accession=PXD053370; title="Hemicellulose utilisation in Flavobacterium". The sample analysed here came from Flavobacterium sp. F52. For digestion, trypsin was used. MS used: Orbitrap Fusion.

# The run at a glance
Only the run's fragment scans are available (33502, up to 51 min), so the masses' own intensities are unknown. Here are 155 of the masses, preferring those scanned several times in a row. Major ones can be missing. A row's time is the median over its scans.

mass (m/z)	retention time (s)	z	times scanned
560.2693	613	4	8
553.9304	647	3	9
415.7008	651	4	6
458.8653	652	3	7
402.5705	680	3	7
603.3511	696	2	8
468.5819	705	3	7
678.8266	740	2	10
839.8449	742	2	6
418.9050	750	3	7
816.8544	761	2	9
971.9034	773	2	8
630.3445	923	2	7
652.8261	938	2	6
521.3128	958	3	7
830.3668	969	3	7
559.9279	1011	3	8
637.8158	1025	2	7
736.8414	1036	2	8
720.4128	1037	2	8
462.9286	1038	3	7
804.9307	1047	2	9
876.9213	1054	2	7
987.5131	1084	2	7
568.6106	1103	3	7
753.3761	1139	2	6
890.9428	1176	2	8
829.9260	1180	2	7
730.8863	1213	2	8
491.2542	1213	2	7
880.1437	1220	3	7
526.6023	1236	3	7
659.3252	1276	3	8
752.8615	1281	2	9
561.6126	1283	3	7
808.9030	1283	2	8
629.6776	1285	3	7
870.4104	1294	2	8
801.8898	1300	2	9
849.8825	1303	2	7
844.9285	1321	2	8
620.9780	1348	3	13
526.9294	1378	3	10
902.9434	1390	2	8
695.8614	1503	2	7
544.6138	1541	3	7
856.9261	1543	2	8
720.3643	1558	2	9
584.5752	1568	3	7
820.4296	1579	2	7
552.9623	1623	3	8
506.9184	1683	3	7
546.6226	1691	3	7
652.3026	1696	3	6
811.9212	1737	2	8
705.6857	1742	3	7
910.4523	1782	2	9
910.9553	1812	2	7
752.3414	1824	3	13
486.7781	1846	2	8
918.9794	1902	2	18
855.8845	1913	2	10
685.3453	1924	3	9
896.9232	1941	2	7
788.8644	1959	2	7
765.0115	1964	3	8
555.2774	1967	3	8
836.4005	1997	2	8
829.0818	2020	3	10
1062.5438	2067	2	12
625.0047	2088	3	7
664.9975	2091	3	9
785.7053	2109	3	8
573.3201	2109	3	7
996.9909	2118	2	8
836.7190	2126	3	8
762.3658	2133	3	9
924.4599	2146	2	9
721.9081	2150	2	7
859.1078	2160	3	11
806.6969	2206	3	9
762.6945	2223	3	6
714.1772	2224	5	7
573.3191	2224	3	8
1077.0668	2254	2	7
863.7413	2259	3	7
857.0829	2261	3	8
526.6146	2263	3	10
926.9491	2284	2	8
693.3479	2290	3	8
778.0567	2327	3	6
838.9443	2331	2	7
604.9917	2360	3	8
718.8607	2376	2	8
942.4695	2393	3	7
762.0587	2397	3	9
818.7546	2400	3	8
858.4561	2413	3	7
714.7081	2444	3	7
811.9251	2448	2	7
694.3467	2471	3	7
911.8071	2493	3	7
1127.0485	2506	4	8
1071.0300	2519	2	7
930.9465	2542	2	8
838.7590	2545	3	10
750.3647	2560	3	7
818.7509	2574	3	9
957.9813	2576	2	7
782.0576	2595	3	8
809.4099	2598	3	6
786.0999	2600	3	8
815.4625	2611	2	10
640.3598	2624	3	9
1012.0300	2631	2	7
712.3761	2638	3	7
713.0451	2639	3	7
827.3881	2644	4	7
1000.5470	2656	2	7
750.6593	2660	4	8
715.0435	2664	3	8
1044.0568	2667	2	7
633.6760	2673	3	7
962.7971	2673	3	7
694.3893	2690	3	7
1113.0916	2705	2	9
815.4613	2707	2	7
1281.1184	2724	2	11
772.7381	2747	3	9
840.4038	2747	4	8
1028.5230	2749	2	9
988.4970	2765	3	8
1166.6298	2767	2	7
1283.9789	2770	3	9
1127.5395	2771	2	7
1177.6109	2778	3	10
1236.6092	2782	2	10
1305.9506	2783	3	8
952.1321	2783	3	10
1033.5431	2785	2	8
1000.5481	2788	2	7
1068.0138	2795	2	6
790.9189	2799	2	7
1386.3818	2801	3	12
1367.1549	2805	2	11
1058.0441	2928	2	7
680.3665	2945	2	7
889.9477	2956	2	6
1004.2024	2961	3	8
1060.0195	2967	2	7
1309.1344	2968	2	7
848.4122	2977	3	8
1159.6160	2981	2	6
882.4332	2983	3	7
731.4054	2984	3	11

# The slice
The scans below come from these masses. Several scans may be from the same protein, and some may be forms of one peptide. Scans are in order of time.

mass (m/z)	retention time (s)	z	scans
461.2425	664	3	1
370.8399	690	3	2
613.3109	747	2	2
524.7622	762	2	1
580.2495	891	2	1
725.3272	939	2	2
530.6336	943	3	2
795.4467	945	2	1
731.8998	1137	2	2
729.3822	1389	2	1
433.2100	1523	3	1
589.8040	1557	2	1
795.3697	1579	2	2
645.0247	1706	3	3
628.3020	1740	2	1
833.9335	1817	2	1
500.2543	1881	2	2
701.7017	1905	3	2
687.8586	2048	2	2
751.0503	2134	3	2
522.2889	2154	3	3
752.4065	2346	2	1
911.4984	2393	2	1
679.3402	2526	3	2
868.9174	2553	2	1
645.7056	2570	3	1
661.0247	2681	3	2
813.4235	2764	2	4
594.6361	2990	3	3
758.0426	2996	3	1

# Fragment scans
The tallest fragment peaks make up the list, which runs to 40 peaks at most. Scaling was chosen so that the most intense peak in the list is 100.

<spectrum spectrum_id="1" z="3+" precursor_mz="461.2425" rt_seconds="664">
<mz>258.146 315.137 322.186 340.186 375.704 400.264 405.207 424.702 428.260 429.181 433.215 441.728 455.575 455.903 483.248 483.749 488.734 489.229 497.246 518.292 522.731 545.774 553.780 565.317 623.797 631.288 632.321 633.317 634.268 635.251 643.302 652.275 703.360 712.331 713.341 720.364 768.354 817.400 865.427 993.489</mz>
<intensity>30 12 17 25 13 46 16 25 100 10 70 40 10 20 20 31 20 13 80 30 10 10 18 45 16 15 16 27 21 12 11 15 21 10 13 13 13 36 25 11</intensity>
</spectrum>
Peptide: RASLHNADQIEK 0.99
Ion assignments: 258.146: y2-18; 340.186: b6^2+; 375.704: b7^2+; 400.264: a4; 424.702: b8-17^2+; 428.260: b4; 433.215: b8^2+; 455.575: parent-17^3+; 488.734: b9-17^2+; 497.246: b9^2+; 553.780: b10^2+; 565.317: b5; 632.321: y5; 703.360: y6; 817.400: y7; 865.427: b8; 993.489: b9
Probably co-isolated: EHRDNPDLTER (3+, m/z 461.22): 405.207: y3; 518.292: y4; 633.317: y5; 652.275: b5

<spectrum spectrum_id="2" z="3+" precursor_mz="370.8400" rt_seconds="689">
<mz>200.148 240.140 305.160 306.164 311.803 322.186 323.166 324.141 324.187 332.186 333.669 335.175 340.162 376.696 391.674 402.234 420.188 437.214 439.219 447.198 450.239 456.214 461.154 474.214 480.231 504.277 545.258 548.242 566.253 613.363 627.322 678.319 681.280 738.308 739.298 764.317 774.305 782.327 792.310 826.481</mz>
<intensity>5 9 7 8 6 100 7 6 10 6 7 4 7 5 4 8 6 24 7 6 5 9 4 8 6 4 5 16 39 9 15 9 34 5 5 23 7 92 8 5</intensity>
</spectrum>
Peptide: AEKTDEDFR 0.99
Ion assignments: 305.160: y2-17; 322.186: y2; 391.674: y6^2+; 420.188: y3-17; 437.214: y3; 447.198: y7-17^2+; 474.214: int EKTD; 545.258: b5; 548.242: y4-18; 566.253: y4; 681.280: y5; 764.317: y6-18; 782.327: y6

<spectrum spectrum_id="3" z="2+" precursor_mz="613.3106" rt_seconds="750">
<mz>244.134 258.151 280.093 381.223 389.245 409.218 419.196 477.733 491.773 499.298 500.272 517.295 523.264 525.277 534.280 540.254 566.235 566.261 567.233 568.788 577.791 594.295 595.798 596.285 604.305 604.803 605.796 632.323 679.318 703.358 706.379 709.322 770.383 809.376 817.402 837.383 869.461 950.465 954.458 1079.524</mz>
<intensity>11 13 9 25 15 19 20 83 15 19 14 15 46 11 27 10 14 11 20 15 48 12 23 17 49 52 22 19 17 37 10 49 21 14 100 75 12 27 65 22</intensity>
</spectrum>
Against scan 1, the neutral mass is about 156.10 Da lighter. The peaks in common include that scan's y5, y6 and y7. Shifted by that mass, divided by the ion's charge: scan 1's b5 to 409.218 (b4 here), b8 to 709.322 (b7 here), b9 to 837.383 (b8 here), b9^2+ to 419.196 (b8^2+ here).
Peptide: ASLHNADQIEK 0.99
Ion assignments: 381.223: a4; 389.245: y3; 409.218: b4; 419.196: b8^2+; 477.733: y8^2+; 500.272: y4-17; 517.295: y4; 523.264: b5; 525.277: y9-18^2+; 534.280: y9^2+; 540.254: b10^2+; 568.788: y10-18^2+; 577.791: y10^2+; 594.295: b6; 604.305: parent-18^2+; 604.803: parent-17^2+; 632.323: y5; 703.358: y6; 709.322: b7; 817.402: y7; 837.383: b8; 950.465: b9; 954.458: y8

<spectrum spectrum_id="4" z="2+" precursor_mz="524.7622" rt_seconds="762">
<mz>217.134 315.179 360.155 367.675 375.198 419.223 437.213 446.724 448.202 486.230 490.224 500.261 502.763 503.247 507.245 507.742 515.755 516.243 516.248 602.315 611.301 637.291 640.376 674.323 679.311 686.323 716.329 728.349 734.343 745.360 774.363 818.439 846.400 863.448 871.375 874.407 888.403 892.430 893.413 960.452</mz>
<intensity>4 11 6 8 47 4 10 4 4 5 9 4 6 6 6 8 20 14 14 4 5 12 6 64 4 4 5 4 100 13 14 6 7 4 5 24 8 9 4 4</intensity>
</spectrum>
Peptide: ASRPFDAER 0.99
Ion assignments: 315.179: b3; 360.155: int PFD; 367.675: y6^2+; 375.198: y3; 437.213: y7-17^2+; 490.224: y4; 515.755: parent-18^2+; 516.248: parent-17^2+; 637.291: y5; 674.323: b6; 716.329: y6-18; 734.343: y6; 745.360: b7; 874.407: b8; 960.452: y8-17

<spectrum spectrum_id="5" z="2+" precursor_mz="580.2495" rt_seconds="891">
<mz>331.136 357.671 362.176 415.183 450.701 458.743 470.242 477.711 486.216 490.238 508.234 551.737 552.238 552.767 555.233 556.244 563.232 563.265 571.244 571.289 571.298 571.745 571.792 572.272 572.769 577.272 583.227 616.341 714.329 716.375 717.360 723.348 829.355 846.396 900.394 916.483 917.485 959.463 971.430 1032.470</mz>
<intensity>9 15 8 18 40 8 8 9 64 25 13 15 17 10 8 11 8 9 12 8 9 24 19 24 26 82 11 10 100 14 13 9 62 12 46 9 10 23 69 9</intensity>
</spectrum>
Peptide: GMAADHSWER 0.99
Ion assignments: 357.671: y5^2+; 415.183: y6^2+; 450.701: y7^2+; 486.216: y8^2+; 490.238: y3; 551.737: y9^2+; 552.238: y9^2+ isotope; 555.233: a6; 571.244: parent-18^2+; 577.272: y4; 583.227: b6; 714.329: y5; 829.355: y6; 900.394: y7; 971.430: y8

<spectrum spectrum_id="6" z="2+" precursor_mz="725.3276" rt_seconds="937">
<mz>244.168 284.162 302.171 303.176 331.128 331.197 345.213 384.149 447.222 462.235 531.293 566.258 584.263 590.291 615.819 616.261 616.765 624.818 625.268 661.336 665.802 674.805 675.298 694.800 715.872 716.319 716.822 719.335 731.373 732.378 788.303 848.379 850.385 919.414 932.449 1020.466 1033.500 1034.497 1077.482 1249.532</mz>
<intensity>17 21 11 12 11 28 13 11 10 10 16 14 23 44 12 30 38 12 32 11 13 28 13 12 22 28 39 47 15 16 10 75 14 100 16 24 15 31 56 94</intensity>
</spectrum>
Peptide: TVGDGTAEEGAMSPK 0.99
Ion assignments: 244.168: y2; 331.197: y3; 462.235: y4; 584.263: b7-18; 590.291: y6; 616.261: y13-18^2+; 616.765: y13-17^2+; 625.268: y13^2+; 665.802: y14-18^2+; 674.805: y14^2+; 716.319: parent-18^2+; 716.822: parent-17^2+; 719.335: y7; 848.379: y8; 919.414: y9; 1020.466: y10; 1077.482: y11; 1249.532: y13

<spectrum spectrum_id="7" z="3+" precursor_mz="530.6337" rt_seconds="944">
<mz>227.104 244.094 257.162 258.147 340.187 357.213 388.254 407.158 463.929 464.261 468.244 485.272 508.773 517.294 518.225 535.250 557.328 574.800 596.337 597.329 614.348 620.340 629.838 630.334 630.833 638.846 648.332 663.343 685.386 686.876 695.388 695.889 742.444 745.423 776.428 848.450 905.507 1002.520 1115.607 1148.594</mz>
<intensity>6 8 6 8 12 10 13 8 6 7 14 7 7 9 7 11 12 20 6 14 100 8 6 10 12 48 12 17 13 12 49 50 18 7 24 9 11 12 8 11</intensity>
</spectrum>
Peptide: TVKIGDKEYPIAQK 0.80 or TVKIGDKYEPIAQK 0.05
Ion assignments under the best match: 257.162: y2-18; 258.147: y2-17; 463.929: y12^3+; 464.261: y12^3+ isotope; 508.773: b9-18^2+; 574.800: y10^2+; 596.337: b6-18; 597.329: b6-17; 614.348: b6; 686.876: y12-17^2+; 695.388: y12^2+; 695.889: y12^2+ isotope; 742.444: b7; 848.450: y7; 1148.594: y10

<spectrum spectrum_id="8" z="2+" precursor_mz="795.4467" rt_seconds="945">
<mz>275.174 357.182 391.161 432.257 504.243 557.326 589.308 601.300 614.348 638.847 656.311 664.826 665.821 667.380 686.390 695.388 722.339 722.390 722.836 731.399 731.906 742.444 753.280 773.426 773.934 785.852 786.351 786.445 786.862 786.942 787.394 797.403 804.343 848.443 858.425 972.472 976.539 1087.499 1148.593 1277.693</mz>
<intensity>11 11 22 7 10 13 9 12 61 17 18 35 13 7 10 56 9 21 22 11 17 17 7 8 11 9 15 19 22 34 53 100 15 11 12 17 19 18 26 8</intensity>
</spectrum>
Peptide: TVKIGDKEYPIAQK 0.85 or TVIKGDKEYPIAQK 0.05
Ion assignments under the best match: 275.174: y2; 614.348: b6; 686.390: y12-18^2+; 695.388: y12^2+; 722.390: b13^2+; 742.444: b7; 786.445: parent-18^2+; 786.942: parent-17^2+; 848.443: y7; 976.539: y8; 1148.593: y10

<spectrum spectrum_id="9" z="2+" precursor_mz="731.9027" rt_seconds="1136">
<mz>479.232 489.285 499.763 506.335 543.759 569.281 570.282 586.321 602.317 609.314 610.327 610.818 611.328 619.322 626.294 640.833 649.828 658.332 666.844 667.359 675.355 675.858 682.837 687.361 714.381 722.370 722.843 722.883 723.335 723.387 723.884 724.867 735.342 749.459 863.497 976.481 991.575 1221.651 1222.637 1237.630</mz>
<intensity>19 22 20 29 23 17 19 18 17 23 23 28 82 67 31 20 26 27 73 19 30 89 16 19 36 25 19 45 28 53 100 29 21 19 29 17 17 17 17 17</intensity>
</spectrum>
Peptide: LQTEQNKDFIVK 0.90
Ion assignments: 479.232: b8^2+; 506.335: y4; 543.759: b9-18^2+; 602.317: y10-18^2+; 609.314: b10^2+; 611.328: y10^2+; 666.844: y11-17^2+; 675.355: y11^2+; 722.883: parent-18^2+; 723.387: parent-17^2+; 749.459: y6; 863.497: y7; 991.575: y8; 1221.651: y10

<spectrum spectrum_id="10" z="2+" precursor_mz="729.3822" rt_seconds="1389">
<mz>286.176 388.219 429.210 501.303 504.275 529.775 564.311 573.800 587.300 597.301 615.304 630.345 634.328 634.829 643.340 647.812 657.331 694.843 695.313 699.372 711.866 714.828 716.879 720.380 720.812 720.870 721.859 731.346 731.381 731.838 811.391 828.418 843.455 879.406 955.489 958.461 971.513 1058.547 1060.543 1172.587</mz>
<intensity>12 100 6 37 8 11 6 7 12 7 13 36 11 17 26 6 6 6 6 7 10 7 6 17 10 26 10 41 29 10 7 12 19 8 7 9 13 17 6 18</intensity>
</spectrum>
Peptide: TALNSQNVELPSGK 0.99
Ion assignments: 286.176: b3; 388.219: y4; 429.210: int SQNV; 501.303: y5; 529.775: y10^2+; 597.301: b6-18; 615.304: b6; 630.345: y6; 634.328: y12-18^2+; 634.829: y12-17^2+; 643.340: y12^2+; 720.380: parent-18^2+; 720.870: parent-17^2+; 811.391: b8-17; 828.418: b8; 843.455: y8; 971.513: y9; 1058.547: y10; 1172.587: y11

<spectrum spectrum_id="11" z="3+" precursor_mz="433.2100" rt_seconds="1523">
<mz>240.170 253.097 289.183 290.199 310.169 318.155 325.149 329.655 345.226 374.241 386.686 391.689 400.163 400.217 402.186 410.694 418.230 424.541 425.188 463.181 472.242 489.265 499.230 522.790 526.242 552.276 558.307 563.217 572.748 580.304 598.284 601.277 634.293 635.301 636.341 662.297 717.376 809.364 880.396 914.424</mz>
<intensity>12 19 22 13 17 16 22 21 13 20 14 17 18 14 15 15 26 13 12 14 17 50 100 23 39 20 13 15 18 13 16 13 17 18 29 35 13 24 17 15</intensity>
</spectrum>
Peptide: VFHDYFAEAAK 0.99
Ion assignments: 289.183: y3; 391.689: y7-17^2+; 400.163: int FHD; 400.217: y4-18; 418.230: y4; 472.242: y5-17; 489.265: y5; 499.230: b4; 526.242: y9^2+; 634.293: a5; 636.341: y6; 662.297: b5; 809.364: b6; 880.396: b7; 914.424: y8

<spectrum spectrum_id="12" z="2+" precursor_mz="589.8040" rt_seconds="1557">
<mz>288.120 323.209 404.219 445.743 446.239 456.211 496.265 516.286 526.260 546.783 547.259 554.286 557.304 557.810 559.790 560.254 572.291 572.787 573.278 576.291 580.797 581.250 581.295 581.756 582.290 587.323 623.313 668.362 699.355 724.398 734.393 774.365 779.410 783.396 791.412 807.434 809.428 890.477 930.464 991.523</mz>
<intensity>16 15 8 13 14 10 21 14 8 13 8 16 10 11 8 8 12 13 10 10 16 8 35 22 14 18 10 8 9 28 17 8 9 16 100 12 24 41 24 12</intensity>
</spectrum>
Peptide: TDAVGFAINNR via the M+1 peak 0.99
Ion assignments: 288.120: b3; 445.743: y8^2+; 446.239: int FAIN; 516.286: y4; 587.323: y5; 734.393: y6; 791.412: y7; 890.477: y8

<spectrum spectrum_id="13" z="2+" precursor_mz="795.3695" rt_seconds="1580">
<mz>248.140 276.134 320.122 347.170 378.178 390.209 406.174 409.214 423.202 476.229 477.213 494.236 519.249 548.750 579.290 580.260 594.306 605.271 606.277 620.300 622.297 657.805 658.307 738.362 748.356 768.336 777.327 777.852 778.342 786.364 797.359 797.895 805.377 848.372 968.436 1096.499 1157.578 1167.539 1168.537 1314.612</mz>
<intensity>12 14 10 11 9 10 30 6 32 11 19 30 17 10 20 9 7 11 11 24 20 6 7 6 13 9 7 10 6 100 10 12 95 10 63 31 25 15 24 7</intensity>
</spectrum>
Peptide: QFFAQYGQTEASGR 0.99
Ion assignments: 248.140: a2; 276.134: b2; 347.170: int FAQ; 390.209: y4; 406.174: b3-17; 423.202: b3; 476.229: b4-18; 477.213: b4-17; 494.236: b4; 519.249: y5; 548.750: y10^2+; 594.306: a5; 605.271: b5-17; 620.300: y6; 622.297: b5; 657.805: y12^2+; 658.307: y12^2+ isotope; 748.356: y7; 768.336: b6-17; 786.364: parent-18^2+; 805.377: y8; 968.436: y9; 1096.499: y10; 1167.539: y11; 1314.612: y12

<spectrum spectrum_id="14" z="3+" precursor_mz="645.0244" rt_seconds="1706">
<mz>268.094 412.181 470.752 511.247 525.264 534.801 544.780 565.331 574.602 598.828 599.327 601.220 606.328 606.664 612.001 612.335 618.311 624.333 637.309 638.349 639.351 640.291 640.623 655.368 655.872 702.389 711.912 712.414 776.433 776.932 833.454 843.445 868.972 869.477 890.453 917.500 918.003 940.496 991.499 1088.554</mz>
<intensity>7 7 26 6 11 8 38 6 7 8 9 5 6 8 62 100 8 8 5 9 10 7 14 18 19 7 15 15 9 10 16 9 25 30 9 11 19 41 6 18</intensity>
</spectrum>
Peptide: VPANEIIGAKPGEVFVHR 0.99
Ion assignments: 412.181: int PANE; 470.752: y8^2+; 511.247: b5; 525.264: int PANEI; 534.801: y9^2+; 598.828: y11^2+; 599.327: y11^2+ isotope; 606.328: b6-18; 612.001: y17^3+; 612.335: y17^3+ isotope; 624.333: b6; 638.349: int PANEII; 639.351: parent-17^3+; 655.368: y12^2+; 655.872: y12^2+ isotope; 711.912: y13^2+; 712.414: y13^2+ isotope; 776.433: y14^2+; 776.932: y14^2+ isotope; 833.454: y15^2+; 843.445: y7; 868.972: y16^2+; 869.477: y16^2+ isotope; 917.500: y17^2+; 918.003: y17^2+ isotope; 940.496: y8

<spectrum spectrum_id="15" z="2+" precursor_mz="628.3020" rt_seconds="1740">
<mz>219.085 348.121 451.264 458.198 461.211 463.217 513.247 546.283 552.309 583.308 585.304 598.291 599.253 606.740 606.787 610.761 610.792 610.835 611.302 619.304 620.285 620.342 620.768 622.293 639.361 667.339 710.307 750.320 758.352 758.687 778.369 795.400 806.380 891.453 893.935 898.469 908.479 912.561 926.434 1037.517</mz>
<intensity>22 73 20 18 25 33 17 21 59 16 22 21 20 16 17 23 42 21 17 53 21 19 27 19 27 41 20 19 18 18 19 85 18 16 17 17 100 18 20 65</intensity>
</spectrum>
Peptide: SMELQDTYLR 0.99
Ion assignments: 348.121: b3; 451.264: y3; 461.211: b4; 552.309: y4; 619.304: parent-18^2+; 667.339: y5; 778.369: y6-17; 795.400: y6; 891.453: y7-17; 908.479: y7; 1037.517: y8

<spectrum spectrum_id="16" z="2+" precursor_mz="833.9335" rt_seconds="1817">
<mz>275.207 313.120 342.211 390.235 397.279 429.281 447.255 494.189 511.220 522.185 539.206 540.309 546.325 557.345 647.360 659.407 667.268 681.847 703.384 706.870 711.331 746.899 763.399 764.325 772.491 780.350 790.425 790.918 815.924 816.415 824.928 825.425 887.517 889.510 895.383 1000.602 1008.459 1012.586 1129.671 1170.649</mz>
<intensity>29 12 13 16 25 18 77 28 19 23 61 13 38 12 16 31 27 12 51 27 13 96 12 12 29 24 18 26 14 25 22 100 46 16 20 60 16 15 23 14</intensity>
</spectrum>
Peptide: SSSNYQIDLLVGDKK 0.99
Ion assignments: 275.207: y2; 390.235: y3; 447.255: y4; 522.185: b5-17; 539.206: b5; 546.325: y5; 659.407: y6; 667.268: b6; 703.384: y12^2+; 746.899: y13^2+; 772.491: y7; 780.350: b7; 790.425: y14^2+; 824.928: parent-18^2+; 825.425: parent-17^2+; 887.517: y8; 895.383: b8; 1000.602: y9; 1008.459: b9

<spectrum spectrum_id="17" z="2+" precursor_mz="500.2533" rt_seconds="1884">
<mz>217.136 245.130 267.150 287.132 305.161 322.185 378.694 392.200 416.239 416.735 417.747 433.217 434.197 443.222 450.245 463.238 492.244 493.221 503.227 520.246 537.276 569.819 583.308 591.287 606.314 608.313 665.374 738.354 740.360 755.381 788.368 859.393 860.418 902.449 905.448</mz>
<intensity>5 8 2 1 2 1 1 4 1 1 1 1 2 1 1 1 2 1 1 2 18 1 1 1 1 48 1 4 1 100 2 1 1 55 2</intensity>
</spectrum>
Peptide: not identified

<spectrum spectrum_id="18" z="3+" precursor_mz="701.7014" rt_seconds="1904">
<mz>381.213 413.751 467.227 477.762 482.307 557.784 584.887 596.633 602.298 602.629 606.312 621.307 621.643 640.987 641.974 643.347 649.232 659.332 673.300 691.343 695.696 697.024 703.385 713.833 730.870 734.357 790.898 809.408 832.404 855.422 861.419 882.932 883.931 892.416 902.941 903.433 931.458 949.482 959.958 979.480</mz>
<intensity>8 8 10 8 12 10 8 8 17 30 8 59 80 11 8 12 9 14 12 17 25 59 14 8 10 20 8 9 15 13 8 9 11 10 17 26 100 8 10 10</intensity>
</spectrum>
Peptide: KLPTFTSEIHQSLSNC[Carbamidomethyl]LK 0.90
Ion assignments: 467.227: int SEIH; 621.307: y5; 695.696: parent-18^3+; 832.404: y14^2+; 882.932: y15^2+; 931.458: y16^2+; 949.482: y8; 979.480: y17-17^2+

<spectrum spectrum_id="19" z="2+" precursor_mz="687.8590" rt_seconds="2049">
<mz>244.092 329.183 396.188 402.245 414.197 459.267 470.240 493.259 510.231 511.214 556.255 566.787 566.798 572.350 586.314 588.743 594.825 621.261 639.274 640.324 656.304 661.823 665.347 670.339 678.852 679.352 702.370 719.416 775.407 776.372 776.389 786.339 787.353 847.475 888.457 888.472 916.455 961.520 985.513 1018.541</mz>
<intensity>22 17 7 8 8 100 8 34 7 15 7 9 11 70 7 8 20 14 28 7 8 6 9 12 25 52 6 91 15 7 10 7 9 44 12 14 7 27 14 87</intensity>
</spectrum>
Peptide: GEGLGNQFLGNIR 0.99
Ion assignments: 244.092: b3; 396.188: b5-18; 402.245: y3; 414.197: b5; 459.267: y4; 510.231: b6-18; 511.214: b6-17; 572.350: y5; 586.314: y11-17^2+; 594.825: y11^2+; 639.274: b7-17; 656.304: b7; 678.852: parent-18^2+; 679.352: parent-17^2+; 719.416: y6; 786.339: b8-17; 847.475: y7; 888.457: a9; 916.455: b9; 961.520: y8; 1018.541: y9

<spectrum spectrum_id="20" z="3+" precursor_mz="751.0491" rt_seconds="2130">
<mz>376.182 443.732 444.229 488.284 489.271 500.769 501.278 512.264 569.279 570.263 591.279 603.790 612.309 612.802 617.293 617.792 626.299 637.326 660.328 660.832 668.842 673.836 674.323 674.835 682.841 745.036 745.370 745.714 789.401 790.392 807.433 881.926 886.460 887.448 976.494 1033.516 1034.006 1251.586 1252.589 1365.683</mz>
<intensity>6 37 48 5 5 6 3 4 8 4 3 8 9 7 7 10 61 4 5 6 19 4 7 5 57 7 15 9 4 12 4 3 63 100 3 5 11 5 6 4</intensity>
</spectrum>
Peptide: unidentified

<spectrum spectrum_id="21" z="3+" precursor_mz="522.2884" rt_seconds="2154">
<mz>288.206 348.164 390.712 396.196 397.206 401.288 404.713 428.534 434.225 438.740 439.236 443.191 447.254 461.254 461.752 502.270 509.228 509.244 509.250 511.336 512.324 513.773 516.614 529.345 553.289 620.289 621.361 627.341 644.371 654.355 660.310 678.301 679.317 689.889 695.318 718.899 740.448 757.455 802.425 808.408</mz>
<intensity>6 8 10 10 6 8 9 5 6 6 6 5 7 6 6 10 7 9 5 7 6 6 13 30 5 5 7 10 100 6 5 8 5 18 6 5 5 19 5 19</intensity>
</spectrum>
Peptide: WHKQDLIDQLLR 0.99
Ion assignments: 288.206: y2; 348.164: b5^2+; 396.196: b6-17^2+; 401.288: y3; 404.713: b6^2+; 434.225: b3-18; 461.254: b7^2+; 461.752: b7^2+ isotope; 509.244: int HKQD; 511.336: y4-18; 512.324: y4-17; 516.614: parent-17^3+; 529.345: y4; 621.361: y10^2+; 627.341: y5-17; 644.371: y5; 678.301: b5-17; 689.889: y11^2+; 695.318: b5; 757.455: y6; 808.408: b6

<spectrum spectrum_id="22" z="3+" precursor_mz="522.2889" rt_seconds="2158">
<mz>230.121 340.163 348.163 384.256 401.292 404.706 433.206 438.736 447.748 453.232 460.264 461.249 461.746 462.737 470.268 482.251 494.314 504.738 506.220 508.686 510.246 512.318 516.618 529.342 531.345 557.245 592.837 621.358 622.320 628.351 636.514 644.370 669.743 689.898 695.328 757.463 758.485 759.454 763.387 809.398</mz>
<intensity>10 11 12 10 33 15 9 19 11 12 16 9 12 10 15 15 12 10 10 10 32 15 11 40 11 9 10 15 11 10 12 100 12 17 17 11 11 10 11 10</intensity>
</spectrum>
Same precursor as scan 21 and at about the same time. The peaks in common include scan 21's b6^2+, b7^2+, y3, y4, y5, y6, y10^2+ and y11^2+.
Peptide: WHKQDLIDQLLR 0.99
Ion assignments: 348.163: b5^2+; 384.256: y3-17; 401.292: y3; 404.706: b6^2+; 460.264: y11^3+; 461.249: b7^2+; 510.246: b8-17^2+; 512.318: y4-17; 516.618: parent-17^3+; 529.342: y4; 621.358: y10^2+; 644.370: y5; 689.898: y11^2+; 695.328: b5; 757.463: y6

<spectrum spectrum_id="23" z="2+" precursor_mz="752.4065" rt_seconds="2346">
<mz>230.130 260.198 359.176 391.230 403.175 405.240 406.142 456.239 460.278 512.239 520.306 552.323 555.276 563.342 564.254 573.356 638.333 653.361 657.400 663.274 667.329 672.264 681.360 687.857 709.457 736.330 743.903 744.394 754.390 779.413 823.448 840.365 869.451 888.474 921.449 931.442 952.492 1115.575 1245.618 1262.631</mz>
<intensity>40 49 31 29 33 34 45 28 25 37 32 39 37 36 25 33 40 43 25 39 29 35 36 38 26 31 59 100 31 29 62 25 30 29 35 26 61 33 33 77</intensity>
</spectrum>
Peptide: KIYFESYIAELK 0.99
Ion assignments: 260.198: y2; 460.278: y4; 552.323: b4; 573.356: y5; 653.361: a5; 681.360: b5; 743.903: parent-17^2+; 823.448: y7; 931.442: b7; 952.492: y8; 1115.575: b9; 1245.618: y10-17; 1262.631: y10

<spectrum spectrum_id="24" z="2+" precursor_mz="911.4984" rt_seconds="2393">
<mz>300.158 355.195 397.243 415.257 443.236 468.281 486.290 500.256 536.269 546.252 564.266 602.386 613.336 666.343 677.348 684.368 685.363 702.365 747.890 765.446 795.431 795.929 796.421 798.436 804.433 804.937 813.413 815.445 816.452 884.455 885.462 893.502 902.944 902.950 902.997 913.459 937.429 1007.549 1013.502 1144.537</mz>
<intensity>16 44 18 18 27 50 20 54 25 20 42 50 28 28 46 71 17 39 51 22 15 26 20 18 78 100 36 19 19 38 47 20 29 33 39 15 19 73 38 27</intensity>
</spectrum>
Peptide: TILSASEINQYQTLIK 0.99
Ion assignments: 397.243: b4-18; 415.257: b4; 468.281: b5-18; 486.290: b5; 602.386: y5; 702.365: b7; 747.890: y13^2+; 765.446: y6; 795.431: y14-18^2+; 795.929: y14-18^2+ isotope; 804.433: y14^2+; 804.937: y14^2+ isotope; 815.445: b8; 816.452: b8 isotope; 893.502: y7; 1007.549: y8

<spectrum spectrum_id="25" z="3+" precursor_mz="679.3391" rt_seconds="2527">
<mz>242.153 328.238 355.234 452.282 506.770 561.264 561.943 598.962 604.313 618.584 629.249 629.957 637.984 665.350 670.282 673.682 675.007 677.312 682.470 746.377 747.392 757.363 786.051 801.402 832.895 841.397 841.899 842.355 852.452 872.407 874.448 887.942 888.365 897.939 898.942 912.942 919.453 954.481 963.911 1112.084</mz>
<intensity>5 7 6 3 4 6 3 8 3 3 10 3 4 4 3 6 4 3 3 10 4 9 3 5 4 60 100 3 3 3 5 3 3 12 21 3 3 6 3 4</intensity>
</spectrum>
Peptide: GAILPAGHFANWAFWYSK 0.90
Ion assignments: 242.153: b3; 355.234: b4; 452.282: b5; 598.962: y15^3+; 757.363: y12^2+; 801.402: y6; 832.895: y14-17^2+; 841.397: y14^2+; 841.899: y14^2+ isotope; 897.939: y15^2+; 954.481: y16^2+

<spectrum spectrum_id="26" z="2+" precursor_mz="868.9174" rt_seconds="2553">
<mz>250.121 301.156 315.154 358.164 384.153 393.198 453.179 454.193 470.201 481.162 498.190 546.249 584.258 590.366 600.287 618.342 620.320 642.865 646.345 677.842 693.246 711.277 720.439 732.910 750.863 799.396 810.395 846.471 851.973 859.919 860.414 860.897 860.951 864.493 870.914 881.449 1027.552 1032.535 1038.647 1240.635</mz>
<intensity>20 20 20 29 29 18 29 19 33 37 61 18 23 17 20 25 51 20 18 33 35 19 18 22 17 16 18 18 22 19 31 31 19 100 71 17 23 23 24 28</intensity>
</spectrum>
Peptide: YGYNPDYPVNIFFK 0.90
Ion assignments: 384.153: b3; 470.201: a4; 498.190: b4; 620.320: y10^2+; 693.246: b6-17; 864.493: y7; 1027.552: y8

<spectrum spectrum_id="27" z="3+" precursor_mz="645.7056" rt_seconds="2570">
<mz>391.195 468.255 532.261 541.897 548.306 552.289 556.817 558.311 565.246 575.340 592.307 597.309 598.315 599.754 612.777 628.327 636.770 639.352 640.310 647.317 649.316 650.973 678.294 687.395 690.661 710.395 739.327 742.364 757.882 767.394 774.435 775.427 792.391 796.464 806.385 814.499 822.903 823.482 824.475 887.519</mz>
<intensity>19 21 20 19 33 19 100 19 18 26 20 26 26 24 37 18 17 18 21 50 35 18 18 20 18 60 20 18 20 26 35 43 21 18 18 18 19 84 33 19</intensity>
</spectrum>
Peptide: AHLGFAIIPQLSILNEAK 0.90
Ion assignments: 548.306: y10-17^2+; 556.817: y10^2+; 597.309: b6; 687.395: y6; 710.395: b7; 774.435: y7; 823.482: b8; 887.519: y8

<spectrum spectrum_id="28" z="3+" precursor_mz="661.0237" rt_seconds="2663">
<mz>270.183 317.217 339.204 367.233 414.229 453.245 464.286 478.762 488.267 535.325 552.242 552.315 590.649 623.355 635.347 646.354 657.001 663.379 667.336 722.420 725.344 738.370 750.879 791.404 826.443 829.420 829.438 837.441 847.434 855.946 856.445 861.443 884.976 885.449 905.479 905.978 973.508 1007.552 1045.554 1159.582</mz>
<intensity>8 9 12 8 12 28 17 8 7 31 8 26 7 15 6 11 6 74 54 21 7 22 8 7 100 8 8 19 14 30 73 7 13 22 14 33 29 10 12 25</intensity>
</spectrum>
Peptide: no confident match
Some peaks fit a peptide that may have been co-isolated: AVVPIQNVDAFYQAFGIK (3+, m/z 660.69): 270.183: b3; 317.217: y3; 367.233: b4; 464.286: y4; 535.325: y5; 663.379: y6; 722.420: b7; 826.443: y7; 973.508: y8; 1007.552: b10; 1159.582: y10

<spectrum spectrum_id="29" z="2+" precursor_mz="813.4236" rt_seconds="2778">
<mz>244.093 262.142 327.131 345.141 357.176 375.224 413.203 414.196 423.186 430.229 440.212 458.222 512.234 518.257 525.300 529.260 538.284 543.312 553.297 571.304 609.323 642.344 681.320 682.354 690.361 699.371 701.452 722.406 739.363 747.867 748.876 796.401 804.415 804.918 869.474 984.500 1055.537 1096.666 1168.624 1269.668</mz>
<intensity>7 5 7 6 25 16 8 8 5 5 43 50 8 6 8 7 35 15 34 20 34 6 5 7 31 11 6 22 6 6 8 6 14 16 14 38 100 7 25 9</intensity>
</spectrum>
Peptide: LDQTIADFLAYLDK 0.99
Ion assignments: 244.093: int DQ; 262.142: y2; 327.131: int DQT-18; 345.141: int DQT; 357.176: b3; 375.224: y3; 430.229: a4; 440.212: b4-18; 458.222: b4; 538.284: y4; 543.312: a5; 553.297: b5-18; 571.304: b5; 609.323: y5; 642.344: b6; 690.361: y12-18^2+; 699.371: y12^2+; 722.406: y6; 739.363: b7-18; 747.867: y13-18^2+; 804.415: parent-18^2+; 804.918: parent-17^2+; 869.474: y7; 984.500: y8; 1055.537: y9; 1168.624: y10; 1269.668: y11

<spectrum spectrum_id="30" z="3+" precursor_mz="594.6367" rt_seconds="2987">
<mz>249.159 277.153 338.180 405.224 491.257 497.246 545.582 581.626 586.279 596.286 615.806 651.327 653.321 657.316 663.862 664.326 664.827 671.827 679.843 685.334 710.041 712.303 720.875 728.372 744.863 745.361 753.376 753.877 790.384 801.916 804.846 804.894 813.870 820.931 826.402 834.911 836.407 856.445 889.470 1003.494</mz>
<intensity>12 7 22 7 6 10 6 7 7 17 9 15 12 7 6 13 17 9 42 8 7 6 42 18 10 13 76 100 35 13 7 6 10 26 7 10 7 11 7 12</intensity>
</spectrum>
Peptide: LYFGANLNVHVTDYR 0.99
Ion assignments: 249.159: a2; 277.153: b2; 338.180: y2; 615.806: y10^2+; 651.327: y11^2+; 653.321: y5; 679.843: y12^2+; 744.863: y13-17^2+; 745.361: y13-17^2+ isotope; 753.376: y13^2+; 753.877: y13^2+ isotope; 790.384: y6; 826.402: y14-17^2+; 834.911: y14^2+; 1003.494: y8

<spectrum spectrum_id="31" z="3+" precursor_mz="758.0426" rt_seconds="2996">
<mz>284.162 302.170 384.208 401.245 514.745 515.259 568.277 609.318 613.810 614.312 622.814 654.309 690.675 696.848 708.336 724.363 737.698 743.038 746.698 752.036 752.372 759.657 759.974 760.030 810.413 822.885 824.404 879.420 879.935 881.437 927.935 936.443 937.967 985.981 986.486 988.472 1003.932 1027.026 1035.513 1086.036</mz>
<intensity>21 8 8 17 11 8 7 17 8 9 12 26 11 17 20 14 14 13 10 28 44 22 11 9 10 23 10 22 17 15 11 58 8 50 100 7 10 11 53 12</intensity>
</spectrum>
Peptide: TTVVNLTQHSYFNLSGDFTK 0.99
Ion assignments: 284.162: b3-18; 302.170: b3; 401.245: b4; 613.810: b11-18^2+; 614.312: b11-17^2+; 622.814: b11^2+; 654.309: y6; 690.675: y18^3+; 708.336: y12^2+; 724.363: y19^3+; 752.036: parent-18^3+; 752.372: parent-17^3+; 822.885: y14^2+; 879.420: y15^2+; 881.437: y8; 927.935: y16-17^2+; 936.443: y16^2+; 985.981: y17^2+; 986.486: y17^2+ isotope; 1035.513: y18^2+; 1086.036: y19^2+

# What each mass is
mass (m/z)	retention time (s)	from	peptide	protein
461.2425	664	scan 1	RASLHNADQIEK	ligA
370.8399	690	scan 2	AEKTDEDFR	-
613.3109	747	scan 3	ASLHNADQIEK	ligA
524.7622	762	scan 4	ASRPFDAER	-
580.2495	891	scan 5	GMAADHSWER	-
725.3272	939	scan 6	TVGDGTAEEGAMSPK	Type I phosphodiesterase/nucleotide pyrophosphatase (A0A444W444)
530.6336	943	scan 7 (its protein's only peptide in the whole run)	TVKIGDKEYPIAQK (uncertain)	MFS transporter, NNP family, nitrate/nitrite transporter (A0ABY0LT16), if the peptide is right (rests on one peptide)
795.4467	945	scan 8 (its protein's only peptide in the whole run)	TVKIGDKEYPIAQK	MFS transporter, NNP family, nitrate/nitrite transporter (A0ABY0LT16) (rests on one peptide)
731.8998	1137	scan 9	LQTEQNKDFIVK	-
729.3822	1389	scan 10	TALNSQNVELPSGK	-
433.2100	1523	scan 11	VFHDYFAEAAK	-
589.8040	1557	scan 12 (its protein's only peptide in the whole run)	TDAVGFAINNR via the M+1 peak	Kelch repeat-containing protein (A0A444VTH5) (rests on one peptide)
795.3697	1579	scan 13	QFFAQYGQTEASGR	-
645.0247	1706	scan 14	VPANEIIGAKPGEVFVHR	-
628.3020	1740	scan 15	SMELQDTYLR	Type I phosphodiesterase/nucleotide pyrophosphatase (A0A444W444)
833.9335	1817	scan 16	SSSNYQIDLLVGDKK	Uncharacterized protein (A0ABY0M408)
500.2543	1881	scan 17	unlabelled	-
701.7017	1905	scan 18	KLPTFTSEIHQSLSNC[Carbamidomethyl]LK	Uncharacterized protein (A0ABY0M408)
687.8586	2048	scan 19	GEGLGNQFLGNIR	ychF
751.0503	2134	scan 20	unlabelled	-
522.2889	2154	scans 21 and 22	WHKQDLIDQLLR	-
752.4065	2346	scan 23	KIYFESYIAELK	-
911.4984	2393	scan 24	TILSASEINQYQTLIK	-
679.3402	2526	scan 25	GAILPAGHFANWAFWYSK	Type I phosphodiesterase/nucleotide pyrophosphatase (A0A444W444)
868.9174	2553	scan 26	YGYNPDYPVNIFFK	-
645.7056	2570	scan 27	AHLGFAIIPQLSILNEAK	-
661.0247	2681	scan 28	unlabelled	-
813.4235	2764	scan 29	LDQTIADFLAYLDK	Type I phosphodiesterase/nucleotide pyrophosphatase (A0A444W444)
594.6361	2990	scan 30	LYFGANLNVHVTDYR	-
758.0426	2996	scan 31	TTVVNLTQHSYFNLSGDFTK	-

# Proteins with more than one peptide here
- Scans 1 and 3: 2 peptides of DNA ligase (ligA, A0AAC9D6B7, Flavobacterium anhuiense). These scans cover residues 350-361 of its 667 residues.
- Scans 6, 15, 25 and 29: 4 peptides of Type I phosphodiesterase/nucleotide pyrophosphatase (NU08_0001, A0A444W444, Flavobacterium anhuiense). These scans cover residues 126-140, 170-187 and 319-342 of its 551 residues.
- Scans 16 and 18: 2 peptides of Uncharacterized protein (SAMN02927916_4549, A0ABY0M408, Flavobacterium anhuiense). These scans cover residues 28-59 of its 101 residues.